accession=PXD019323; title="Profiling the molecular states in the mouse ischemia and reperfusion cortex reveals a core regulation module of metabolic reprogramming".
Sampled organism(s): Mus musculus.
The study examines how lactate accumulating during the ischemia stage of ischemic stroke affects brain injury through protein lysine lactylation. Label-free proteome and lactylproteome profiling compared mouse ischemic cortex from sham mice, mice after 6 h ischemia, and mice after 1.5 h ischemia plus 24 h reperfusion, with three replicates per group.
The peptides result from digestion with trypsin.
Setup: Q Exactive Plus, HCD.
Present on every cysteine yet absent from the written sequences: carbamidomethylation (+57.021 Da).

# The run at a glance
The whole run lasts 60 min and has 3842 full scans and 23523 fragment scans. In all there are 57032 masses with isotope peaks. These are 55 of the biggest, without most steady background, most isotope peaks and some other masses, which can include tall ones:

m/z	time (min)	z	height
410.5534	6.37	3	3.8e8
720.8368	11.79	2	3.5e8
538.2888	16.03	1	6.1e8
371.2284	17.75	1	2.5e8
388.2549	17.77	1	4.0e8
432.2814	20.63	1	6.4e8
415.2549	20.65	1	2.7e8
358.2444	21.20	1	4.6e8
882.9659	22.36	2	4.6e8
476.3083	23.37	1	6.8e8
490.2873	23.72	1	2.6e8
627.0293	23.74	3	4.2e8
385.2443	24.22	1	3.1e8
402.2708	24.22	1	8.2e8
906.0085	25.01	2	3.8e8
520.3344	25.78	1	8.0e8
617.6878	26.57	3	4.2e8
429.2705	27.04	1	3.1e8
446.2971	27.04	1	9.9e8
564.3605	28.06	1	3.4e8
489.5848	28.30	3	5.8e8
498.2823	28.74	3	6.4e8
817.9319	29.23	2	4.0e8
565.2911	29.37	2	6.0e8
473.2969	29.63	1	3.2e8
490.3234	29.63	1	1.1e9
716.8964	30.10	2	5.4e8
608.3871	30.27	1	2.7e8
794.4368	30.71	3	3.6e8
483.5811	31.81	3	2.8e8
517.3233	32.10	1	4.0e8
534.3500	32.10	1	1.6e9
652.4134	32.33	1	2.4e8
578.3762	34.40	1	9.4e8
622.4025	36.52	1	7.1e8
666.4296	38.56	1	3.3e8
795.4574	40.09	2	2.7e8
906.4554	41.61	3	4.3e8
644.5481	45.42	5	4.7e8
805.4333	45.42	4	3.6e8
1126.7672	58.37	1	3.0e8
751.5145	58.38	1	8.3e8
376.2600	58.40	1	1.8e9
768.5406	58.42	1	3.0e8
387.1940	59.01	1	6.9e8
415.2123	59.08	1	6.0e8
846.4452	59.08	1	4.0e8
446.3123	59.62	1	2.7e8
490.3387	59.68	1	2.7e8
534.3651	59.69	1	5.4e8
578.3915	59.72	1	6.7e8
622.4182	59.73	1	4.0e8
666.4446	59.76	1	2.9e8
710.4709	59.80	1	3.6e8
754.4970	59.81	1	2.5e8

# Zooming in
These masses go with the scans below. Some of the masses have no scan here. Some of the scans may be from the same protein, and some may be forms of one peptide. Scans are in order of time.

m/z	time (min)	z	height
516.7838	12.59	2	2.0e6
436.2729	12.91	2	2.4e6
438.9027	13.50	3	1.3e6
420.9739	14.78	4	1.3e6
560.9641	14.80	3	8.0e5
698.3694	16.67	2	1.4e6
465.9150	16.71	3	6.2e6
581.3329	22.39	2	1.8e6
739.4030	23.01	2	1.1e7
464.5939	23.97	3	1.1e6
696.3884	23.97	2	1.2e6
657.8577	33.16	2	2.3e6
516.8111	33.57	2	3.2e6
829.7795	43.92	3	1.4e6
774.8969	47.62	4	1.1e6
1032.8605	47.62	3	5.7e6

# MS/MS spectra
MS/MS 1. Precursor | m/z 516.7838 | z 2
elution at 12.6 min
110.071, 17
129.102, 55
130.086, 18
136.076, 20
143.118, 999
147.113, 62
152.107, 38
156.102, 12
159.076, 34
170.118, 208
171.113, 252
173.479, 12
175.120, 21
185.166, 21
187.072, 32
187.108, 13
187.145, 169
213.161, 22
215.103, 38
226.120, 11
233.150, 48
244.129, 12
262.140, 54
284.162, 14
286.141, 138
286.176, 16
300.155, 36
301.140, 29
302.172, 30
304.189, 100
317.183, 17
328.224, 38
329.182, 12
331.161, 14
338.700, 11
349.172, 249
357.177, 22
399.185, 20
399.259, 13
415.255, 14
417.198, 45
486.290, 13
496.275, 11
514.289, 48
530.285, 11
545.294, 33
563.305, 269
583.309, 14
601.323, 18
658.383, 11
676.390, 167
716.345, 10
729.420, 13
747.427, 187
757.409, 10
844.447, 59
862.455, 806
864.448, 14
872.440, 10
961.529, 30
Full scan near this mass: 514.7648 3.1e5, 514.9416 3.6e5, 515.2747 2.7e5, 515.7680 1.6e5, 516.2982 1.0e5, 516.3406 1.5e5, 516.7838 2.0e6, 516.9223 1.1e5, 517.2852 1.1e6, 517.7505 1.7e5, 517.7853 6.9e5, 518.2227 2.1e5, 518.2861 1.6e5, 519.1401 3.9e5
Fragment ions: 129.102: y1-H2O | 130.086: y1-NH3 | 143.118: a2 | 147.113: y1 | 159.076: int(DA-CO) | 171.113: b2 | 187.072: int(DA) | 187.108: int(VD-CO) | 215.103: int(VD) | 244.129: y2-H2O | 262.140: y2 | 284.162: int(K(+86.04)S-H2O) | 286.141: b3 | 300.155: int(DAL) | 302.172: int(K(+86.04)S) | 328.224: int(LK(+86.04)) | 329.182: a4 | 331.161: y3-H2O | 338.700: y5^2 | 349.172: y3 | 357.177: b4 | 399.185: int(K(+86.04)SD-H2O) | 399.259: int(ALK(+86.04)) | 415.255: int(LK(+86.04)S) | 417.198: int(K(+86.04)SD) | 486.290: int(ALK(+86.04)S) | 514.289: int(DALK(+86.04)) | 530.285: int(LK(+86.04)SD) | 545.294: y4-H2O | 563.305: y4 | 658.383: y5-H2O | 676.390: y5 | 729.420: y6-H2O | 747.427: y6 | 844.447: y7-H2O | 862.455: y7 | 961.529: y8
Top hit: AVDALK(+86.04)SDK [0.90]

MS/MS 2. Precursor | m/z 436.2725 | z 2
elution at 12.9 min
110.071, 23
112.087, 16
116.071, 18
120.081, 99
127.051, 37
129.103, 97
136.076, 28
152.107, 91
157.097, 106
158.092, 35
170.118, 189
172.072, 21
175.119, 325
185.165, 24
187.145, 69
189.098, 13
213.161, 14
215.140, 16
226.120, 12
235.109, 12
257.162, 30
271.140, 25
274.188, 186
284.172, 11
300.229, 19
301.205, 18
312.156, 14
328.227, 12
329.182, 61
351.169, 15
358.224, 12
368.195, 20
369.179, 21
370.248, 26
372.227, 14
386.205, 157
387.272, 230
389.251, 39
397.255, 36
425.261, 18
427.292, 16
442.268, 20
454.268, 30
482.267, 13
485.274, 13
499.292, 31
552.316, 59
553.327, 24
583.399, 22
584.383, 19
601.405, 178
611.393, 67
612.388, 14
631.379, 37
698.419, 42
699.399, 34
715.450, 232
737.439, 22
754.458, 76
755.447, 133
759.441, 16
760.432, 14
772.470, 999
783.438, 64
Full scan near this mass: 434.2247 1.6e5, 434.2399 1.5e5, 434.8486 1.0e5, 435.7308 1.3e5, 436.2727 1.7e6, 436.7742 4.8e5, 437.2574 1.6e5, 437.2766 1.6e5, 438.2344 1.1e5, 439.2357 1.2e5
Fragment ions: 112.087: imm R-NH3 | 129.103: a2 | 157.097: b2 | 158.092: y1-NH3 | 172.072: int(GN) | 175.119: y1 | 185.165: int(LV-CO) | 213.161: int(LV) | 257.162: y2-NH3 | 271.140: b3 | 274.188: y2 | 301.205: y4^2 | 329.182: int(NK(+86.04)) | 358.224: y5^2 | 370.248: y3-NH3 | 386.205: int(GNK(+86.04)) | 387.272: y3 | 427.292: int(K(+86.04)LV) | 442.268: int(NK(+86.04)L) | 485.274: b4 | 499.292: int(GNK(+86.04)L) | 584.383: y4-NH3 | 601.405: y4 | 698.419: y5-NH3 | 715.450: y5 | 755.447: y6-NH3 | 772.470: y6
Top hit: VGNK(+86.04)LVR [0.90]

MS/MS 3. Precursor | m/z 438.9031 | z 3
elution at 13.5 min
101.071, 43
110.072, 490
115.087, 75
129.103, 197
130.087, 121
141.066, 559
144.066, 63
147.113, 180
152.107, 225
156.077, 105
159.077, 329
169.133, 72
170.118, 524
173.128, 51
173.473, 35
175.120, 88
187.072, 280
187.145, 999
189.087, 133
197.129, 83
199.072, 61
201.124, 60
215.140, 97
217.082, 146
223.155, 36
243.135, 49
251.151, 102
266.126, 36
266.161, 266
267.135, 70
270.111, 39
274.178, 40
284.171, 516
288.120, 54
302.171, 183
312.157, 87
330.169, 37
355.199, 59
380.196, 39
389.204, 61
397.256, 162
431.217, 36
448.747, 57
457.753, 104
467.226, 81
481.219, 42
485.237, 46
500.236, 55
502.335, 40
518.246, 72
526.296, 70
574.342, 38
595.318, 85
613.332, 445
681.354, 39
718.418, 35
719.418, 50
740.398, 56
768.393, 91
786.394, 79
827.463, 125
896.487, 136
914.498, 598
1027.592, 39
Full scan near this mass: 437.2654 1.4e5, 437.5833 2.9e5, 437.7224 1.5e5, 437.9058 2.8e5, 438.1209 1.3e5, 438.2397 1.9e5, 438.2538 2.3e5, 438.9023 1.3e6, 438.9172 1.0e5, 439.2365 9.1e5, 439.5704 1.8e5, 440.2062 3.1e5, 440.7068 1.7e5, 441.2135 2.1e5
Fragment ions: 110.072: imm H | 129.103: y1-H2O | 130.087: y1-NH3 | 147.113: y1 | 159.077: a2 | 173.128: int(IS-CO) | 187.072: b2 | 187.145: int(TI-CO) | 189.087: int(DT-CO) | 197.129: int(TI-H2O) | 199.072: int(DT-H2O) | 201.124: int(IS) | 215.140: int(TI) | 217.082: int(DT) | 223.155: int(LH-CO) | 243.135: int(EL) | 251.151: int(LH) | 266.161: y2-H2O | 270.111: b3-H2O | 274.178: int(SK(+86.04)-CO) | 284.171: y2 | 288.120: b3 | 302.171: int(SK(+86.04)) | 312.157: int(DTI-H2O) | 330.169: int(DTI) | 380.196: int(ELH) | 389.204: int(SK(+86.04)S) | 397.256: y3 | 431.217: int(K(+86.04)SE) | 448.747: y7-H2O^2 | 457.753: y7^2 | 467.226: int(SELH) | 518.246: int(SK(+86.04)SE) | 526.296: y4 | 595.318: y5-H2O | 613.332: y5 | 827.463: y6 | 896.487: y7-H2O | 914.498: y7 | 1027.592: y8
Top hit: ADTISK(+86.04)SELHK [0.90]

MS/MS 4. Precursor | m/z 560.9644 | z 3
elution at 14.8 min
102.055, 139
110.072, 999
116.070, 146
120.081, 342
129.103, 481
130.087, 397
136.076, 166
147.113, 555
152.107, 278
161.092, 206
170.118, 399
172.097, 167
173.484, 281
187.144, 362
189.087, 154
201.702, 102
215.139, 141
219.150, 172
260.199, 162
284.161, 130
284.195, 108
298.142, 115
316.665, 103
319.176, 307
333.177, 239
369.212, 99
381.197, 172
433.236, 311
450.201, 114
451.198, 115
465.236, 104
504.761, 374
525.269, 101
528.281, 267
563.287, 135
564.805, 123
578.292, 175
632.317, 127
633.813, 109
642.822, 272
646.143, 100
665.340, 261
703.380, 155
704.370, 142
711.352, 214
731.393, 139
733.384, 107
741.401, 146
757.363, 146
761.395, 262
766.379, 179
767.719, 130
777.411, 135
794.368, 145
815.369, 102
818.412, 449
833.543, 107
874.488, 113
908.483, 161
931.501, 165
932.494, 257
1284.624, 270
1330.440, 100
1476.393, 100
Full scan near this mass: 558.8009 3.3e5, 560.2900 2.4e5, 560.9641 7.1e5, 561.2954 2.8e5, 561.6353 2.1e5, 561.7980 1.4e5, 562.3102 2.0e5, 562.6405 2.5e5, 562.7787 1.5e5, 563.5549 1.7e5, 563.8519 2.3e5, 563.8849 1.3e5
Fragment ions: 102.055: a1 | 110.072: imm H | 120.081: imm F | 129.103: y1-H2O | 130.087: y1-NH3 | 147.113: y1 | 260.199: y2 | 333.177: b5^2 | 504.761: b7^2 | 528.281: b4 | 578.292: b8^2 | 633.813: b9-H2O^2 | 642.822: b9^2 | 665.340: b5 | 711.352: b10^2 | 794.368: b6 | 1284.624: b9
Top hit: ERELHEK(+86.04)FEHLK [0.85]

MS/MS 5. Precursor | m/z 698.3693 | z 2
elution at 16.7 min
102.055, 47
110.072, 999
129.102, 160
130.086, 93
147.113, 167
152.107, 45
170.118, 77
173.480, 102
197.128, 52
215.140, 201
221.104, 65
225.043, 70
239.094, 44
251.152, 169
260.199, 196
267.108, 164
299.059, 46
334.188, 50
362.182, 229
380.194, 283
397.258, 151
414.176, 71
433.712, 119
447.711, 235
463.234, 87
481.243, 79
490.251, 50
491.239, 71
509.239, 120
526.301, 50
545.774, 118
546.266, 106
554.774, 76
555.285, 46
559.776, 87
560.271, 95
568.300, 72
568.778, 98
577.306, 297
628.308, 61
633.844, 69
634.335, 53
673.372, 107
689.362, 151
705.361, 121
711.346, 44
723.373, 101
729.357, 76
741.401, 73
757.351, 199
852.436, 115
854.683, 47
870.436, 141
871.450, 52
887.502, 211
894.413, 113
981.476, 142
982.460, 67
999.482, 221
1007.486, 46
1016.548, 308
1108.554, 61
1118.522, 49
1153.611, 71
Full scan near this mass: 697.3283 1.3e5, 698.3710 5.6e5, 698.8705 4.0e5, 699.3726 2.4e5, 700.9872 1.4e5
Relative to scan 4, the neutral mass is about 285.15 Da lighter. The peaks in common include scan 4's y1 and y2. Shifted by that mass, divided by the ion's charge: scan 4's b5 to 380.194 (b3 here), b9 to 999.482 (b7 here), b10^2 to 568.778 (b8^2 here).
Fragment ions: 102.055: a1 | 110.072: imm H | 129.102: y1-H2O | 130.086: y1-NH3 | 147.113: y1 | 215.140: a2 | 251.152: int(LH) | 260.199: y2 | 267.108: int(HE) | 380.194: b3 | 397.258: y3 | 414.176: int(FEH) | 481.243: a4 | 491.239: b7-H2O^2 | 509.239: b4 | 526.301: y4 | 559.776: b8-H2O^2 | 568.300: y8-H2O^2 | 568.778: b8^2 | 577.306: y8^2 | 628.308: int(HEK(+86.04)F) | 633.844: y9^2 | 673.372: y5 | 689.362: precursor-H2O^2 | 705.361: b5-H2O | 723.373: b5 | 852.436: b6-H2O | 870.436: b6 | 887.502: y6 | 981.476: b7-H2O | 982.460: b7-NH3 | 999.482: b7 | 1016.548: y7 | 1118.522: b8-H2O | 1153.611: y8
Top hit: ELHEK(+86.04)FEHLK [0.90]

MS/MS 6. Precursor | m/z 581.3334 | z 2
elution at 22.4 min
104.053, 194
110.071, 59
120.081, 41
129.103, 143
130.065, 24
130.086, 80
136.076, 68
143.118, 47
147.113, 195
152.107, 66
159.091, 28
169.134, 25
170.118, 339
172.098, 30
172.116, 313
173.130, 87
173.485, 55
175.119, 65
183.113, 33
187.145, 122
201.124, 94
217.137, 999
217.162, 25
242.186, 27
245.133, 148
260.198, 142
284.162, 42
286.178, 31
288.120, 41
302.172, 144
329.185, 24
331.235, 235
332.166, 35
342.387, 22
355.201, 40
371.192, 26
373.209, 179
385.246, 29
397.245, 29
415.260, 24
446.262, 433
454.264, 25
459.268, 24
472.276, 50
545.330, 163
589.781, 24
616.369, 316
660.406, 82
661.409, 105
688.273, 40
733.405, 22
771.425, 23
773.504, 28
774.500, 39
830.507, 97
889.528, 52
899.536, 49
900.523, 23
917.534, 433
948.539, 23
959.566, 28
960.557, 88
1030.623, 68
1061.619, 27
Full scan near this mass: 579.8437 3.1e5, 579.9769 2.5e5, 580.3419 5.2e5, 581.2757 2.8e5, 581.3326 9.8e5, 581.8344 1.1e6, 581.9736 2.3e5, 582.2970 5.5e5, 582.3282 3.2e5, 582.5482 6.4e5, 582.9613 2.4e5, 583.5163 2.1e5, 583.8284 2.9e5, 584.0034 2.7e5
Fragment ions: 104.053: imm M | 129.103: y1-H2O | 130.086: y1-NH3 | 147.113: y1 | 173.130: int(LS-CO) | 183.113: int(LS-H2O) | 201.124: int(LS) | 217.137: a2 | 242.186: y2-H2O | 245.133: b2 | 260.198: y2 | 284.162: int(SK(+86.04)-H2O) | 286.178: int(K(+86.04)A) | 302.172: int(SK(+86.04)) | 331.235: y3 | 332.166: b3 | 355.201: int(SK(+86.04)A-H2O) | 373.209: int(SK(+86.04)A) | 385.246: int(K(+86.04)AV) | 397.245: int(LSK(+86.04)-H2O) | 415.260: int(LSK(+86.04)) | 446.262: y4 | 459.268: y8^2 | 472.276: int(SK(+86.04)AV) | 545.330: y5 | 616.369: y6 | 830.507: y7 | 917.534: y8 | 1030.623: y9
Top hit: MLSK(+86.04)AVDALK [0.90]

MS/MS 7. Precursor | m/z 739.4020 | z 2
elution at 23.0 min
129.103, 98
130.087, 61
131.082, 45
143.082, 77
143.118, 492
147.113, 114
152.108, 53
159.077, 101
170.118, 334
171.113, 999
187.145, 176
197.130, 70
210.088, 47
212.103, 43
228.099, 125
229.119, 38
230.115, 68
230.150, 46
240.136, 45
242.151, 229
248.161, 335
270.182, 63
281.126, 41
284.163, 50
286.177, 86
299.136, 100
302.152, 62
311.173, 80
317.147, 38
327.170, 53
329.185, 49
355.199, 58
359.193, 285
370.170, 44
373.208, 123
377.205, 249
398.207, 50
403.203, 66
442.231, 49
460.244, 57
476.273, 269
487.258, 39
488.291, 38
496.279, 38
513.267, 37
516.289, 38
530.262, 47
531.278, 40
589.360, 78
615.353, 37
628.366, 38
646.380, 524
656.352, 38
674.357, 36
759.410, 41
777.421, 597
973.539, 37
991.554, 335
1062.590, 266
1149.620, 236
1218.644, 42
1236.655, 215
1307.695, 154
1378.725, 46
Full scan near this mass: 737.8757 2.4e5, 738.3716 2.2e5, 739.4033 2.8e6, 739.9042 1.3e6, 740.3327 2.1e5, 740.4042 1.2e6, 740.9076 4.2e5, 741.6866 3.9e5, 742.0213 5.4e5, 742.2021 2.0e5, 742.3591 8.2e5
Fragment ions: 129.103: y1-H2O | 130.087: y1-NH3 | 131.082: int(AS-CO) | 143.082: int(AA) | 143.118: a2 | 147.113: y1 | 159.077: int(AS) | 171.113: b2 | 212.103: int(AAS-H2O) | 229.119: int(VE) | 230.115: int(AAS) | 230.150: y2-H2O | 242.151: b3 | 248.161: y2 | 270.182: int(GLV) | 286.177: int(AK(+86.04)) | 311.173: b4-H2O | 317.147: int(AASS) | 329.185: b4 | 355.199: int(SAK(+86.04)-H2O) | 359.193: y3-H2O | 373.208: int(SAK(+86.04)) | 377.205: y3 | 398.207: b5-H2O | 403.203: int(K(+86.04)MG) | 460.244: int(SSAK(+86.04)) | 476.273: y4 | 487.258: b6 | 496.279: y8^2 | 516.289: int(K(+86.04)MGL) | 589.360: y5 | 628.366: y6-H2O | 646.380: y6 | 759.410: y7-H2O | 777.421: y7 | 973.539: y8-H2O | 991.554: y8 | 1062.590: y9 | 1149.620: y10 | 1218.644: y11-H2O | 1236.655: y11 | 1307.695: y12 | 1378.725: y13
Top hit: VAASSAK(+86.04)MGLVETK [0.90]

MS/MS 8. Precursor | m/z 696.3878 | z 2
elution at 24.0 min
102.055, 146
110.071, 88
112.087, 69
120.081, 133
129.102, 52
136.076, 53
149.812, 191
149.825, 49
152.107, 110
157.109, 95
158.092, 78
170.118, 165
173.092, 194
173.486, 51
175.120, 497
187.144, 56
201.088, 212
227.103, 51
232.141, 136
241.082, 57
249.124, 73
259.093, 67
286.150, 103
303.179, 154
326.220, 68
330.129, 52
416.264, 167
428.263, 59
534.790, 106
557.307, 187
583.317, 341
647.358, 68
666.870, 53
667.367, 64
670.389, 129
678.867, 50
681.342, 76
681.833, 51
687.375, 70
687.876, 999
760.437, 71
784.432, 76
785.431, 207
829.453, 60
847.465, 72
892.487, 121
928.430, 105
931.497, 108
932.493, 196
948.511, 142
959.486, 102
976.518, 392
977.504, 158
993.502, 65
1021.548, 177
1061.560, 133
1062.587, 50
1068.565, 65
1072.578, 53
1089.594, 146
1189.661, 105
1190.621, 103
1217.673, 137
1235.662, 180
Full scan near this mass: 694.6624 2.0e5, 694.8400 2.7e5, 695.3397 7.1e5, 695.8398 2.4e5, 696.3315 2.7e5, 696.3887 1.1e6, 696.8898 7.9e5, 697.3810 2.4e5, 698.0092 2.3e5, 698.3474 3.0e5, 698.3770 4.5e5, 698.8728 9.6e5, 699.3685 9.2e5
Fragment ions: 102.055: imm E | 112.087: imm R-NH3 | 120.081: imm F | 157.109: y1-H2O | 158.092: y1-NH3 | 175.120: y1 | 286.150: y2-NH3 | 303.179: y2 | 416.264: y3 | 647.358: b4 | 687.375: precursor-H2O^2 | 687.876: precursor-NH3^2 | 760.437: b5 | 829.453: b6-H2O | 847.465: b6 | 892.487: y7 | 959.486: b7-NH3 | 976.518: b7 | 1021.548: y8 | 1072.578: b8-NH3 | 1089.594: b8 | 1189.661: a9 | 1217.673: b9 | 1235.662: y9
Top hit: RK(+86.04)EFLSELQR [0.90]

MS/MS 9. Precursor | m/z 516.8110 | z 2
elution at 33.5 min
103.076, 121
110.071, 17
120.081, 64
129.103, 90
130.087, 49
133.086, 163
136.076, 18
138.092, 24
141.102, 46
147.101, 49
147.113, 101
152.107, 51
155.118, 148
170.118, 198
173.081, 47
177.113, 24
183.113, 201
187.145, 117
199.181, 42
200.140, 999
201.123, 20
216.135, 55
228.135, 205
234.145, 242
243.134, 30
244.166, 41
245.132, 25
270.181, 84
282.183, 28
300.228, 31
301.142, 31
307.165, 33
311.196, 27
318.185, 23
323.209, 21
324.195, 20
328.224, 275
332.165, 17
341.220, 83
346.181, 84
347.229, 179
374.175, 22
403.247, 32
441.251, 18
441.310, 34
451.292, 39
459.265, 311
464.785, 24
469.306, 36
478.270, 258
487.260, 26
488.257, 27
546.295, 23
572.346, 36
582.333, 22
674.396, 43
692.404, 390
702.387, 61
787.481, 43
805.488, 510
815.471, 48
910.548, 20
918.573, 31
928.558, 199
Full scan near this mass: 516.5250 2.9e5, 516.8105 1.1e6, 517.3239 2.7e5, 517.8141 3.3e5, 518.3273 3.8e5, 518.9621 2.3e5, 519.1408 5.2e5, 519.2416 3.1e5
Fragment ions: 129.103: y1-H2O | 130.087: y1-NH3 | 147.113: y1 | 183.113: int(LS-H2O) | 200.140: a2 | 201.123: int(LS) | 216.135: y2-H2O | 228.135: b2 | 234.145: y2 | 245.132: int(ML) | 300.228: int(LK(+86.04)-CO) | 318.185: int(K(+86.04)M-CO) | 323.209: b3-H2O | 324.195: b3-NH3 | 328.224: int(LK(+86.04)) | 332.165: int(MLS) | 341.220: b3 | 346.181: int(K(+86.04)M) | 347.229: y3 | 403.247: y6^2 | 441.310: int(LLK(+86.04)) | 459.265: int(LK(+86.04)M) | 478.270: y4 | 546.295: int(K(+86.04)MLS) | 572.346: int(LLK(+86.04)M) | 674.396: y5-H2O | 692.404: y5 | 787.481: y6-H2O | 805.488: y6 | 918.573: y7
Top hit: NLLK(+86.04)MLSK [0.90]

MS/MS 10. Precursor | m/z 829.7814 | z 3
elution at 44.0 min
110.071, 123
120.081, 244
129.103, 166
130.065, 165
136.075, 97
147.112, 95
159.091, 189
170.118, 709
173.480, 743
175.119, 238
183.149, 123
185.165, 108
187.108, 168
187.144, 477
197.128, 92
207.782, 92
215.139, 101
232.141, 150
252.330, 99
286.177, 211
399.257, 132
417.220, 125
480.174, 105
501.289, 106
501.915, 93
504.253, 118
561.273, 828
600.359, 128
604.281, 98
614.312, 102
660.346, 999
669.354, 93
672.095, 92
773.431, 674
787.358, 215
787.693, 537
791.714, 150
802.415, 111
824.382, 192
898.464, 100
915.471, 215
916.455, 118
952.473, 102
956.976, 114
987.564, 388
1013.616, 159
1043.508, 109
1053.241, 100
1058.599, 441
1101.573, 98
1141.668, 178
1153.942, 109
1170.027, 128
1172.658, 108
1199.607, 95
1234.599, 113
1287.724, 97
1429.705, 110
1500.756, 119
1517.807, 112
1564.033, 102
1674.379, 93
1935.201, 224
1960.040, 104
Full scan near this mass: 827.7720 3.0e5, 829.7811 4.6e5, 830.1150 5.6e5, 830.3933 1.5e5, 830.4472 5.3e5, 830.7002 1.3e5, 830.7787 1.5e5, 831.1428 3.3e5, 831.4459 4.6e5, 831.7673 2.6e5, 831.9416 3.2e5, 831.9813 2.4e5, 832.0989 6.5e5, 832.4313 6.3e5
Fragment ions: 159.091: imm W | 175.119: y1 | 232.141: y2 | 417.220: y4 | 501.289: b4 | 504.253: y5 | 561.273: y6 | 600.359: b5 | 614.312: b12-H2O^2 | 660.346: y7 | 773.431: y8 | 915.471: b9 | 987.564: y9 | 1058.599: y10 | 1101.573: b10 | 1429.705: b14 | 1500.756: b15
Top hit: KVCIVGSGNWGSAIAK(+86.04)IVGSNAGR [0.90]

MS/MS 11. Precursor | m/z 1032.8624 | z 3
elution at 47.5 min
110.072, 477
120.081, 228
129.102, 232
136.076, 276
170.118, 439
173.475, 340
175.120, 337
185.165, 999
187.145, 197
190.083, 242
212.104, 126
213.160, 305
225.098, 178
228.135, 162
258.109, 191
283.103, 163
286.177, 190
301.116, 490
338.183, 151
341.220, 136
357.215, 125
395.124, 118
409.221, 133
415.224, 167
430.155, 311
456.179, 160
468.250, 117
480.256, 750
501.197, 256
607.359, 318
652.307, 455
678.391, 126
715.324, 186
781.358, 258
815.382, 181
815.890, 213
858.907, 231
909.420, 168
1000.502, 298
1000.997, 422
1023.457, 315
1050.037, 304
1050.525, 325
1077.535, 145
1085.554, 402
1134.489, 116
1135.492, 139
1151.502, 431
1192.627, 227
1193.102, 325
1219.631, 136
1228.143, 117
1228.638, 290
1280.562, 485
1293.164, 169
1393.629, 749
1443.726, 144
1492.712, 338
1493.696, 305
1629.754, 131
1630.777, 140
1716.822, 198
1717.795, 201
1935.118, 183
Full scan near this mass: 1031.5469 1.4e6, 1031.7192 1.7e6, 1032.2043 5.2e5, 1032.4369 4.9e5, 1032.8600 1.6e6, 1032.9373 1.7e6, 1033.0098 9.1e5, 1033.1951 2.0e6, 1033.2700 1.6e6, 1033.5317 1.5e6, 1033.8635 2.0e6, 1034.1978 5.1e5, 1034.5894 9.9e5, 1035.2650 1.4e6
Fragment ions: 110.072: imm H | 136.076: imm Y | 175.120: y1 | 185.165: a2 | 213.160: b2 | 225.098: int(SH) | 228.135: int(AVG) | 258.109: int(QE) | 286.177: int(AK(+86.04)) | 301.116: int(DGQ) | 338.183: y2 | 341.220: int(AVGL) | 357.215: int(AK(+86.04)A) | 409.221: y3 | 415.224: int(EAK(+86.04)) | 480.256: y4 | 652.307: y6 | 781.358: y7 | 815.382: y14^2 | 815.890: y14^2+i | 858.907: y15^2 | 909.420: y8 | 1000.502: y18^2 | 1000.997: y18^2+i | 1023.457: y9 | 1050.037: y19^2 | 1085.554: y20^2 | 1134.489: y10-NH3 | 1135.492: y10-NH3+i | 1151.502: y10 | 1192.627: y21^2 | 1219.631: y22-NH3^2 | 1228.143: y22^2 | 1228.638: y22^2+i | 1280.562: y11 | 1393.629: y12 | 1492.712: y13 | 1629.754: y14 | 1716.822: y15
Top hit: VLDGQEAK(+86.04)AVGLISHVLEQNQEGDAAYR [0.90]

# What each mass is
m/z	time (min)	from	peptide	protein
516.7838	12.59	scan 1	AVDALK(+86.04)SDK	Auh
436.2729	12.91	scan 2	VGNK(+86.04)LVR	Septin8
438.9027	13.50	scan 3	ADTISK(+86.04)SELHK	Septin8
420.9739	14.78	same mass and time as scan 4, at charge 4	ERELHEK(+86.04)FEHLK	Septin8
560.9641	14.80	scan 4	ERELHEK(+86.04)FEHLK	Septin8
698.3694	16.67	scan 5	ELHEK(+86.04)FEHLK	Septin8
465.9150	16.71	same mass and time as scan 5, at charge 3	ELHEK(+86.04)FEHLK	Septin8
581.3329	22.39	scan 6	MLSK(+86.04)AVDALK	Auh
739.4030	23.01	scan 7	VAASSAK(+86.04)MGLVETK	Auh
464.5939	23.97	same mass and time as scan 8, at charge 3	RK(+86.04)EFLSELQR	Septin8
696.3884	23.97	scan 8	RK(+86.04)EFLSELQR	Septin8
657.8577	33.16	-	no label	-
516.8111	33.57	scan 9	NLLK(+86.04)MLSK	Auh
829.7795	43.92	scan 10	KVCIVGSGNWGSAIAK(+86.04)IVGSNAGR	Gpd1
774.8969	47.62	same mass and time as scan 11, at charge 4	VLDGQEAK(+86.04)AVGLISHVLEQNQEGDAAYR	Auh
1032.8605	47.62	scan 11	VLDGQEAK(+86.04)AVGLISHVLEQNQEGDAAYR	Auh

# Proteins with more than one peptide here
- Scans 1, 6, 7, 9 and 11: 5 peptides of Methylglutaconyl-CoA hydratase, mitochondrial (Auh, Q9JLZ3). These scans cover residues 81-97, 173-186 and 217-244 of its 314 residues.
- Scans 2, 3, 4, 5 and 8: 5 peptides of Septin-8 (Septin8, Q8CHH9). These scans cover residues 188-198, 248-254, 330-339 and 363-374 of its 429 residues.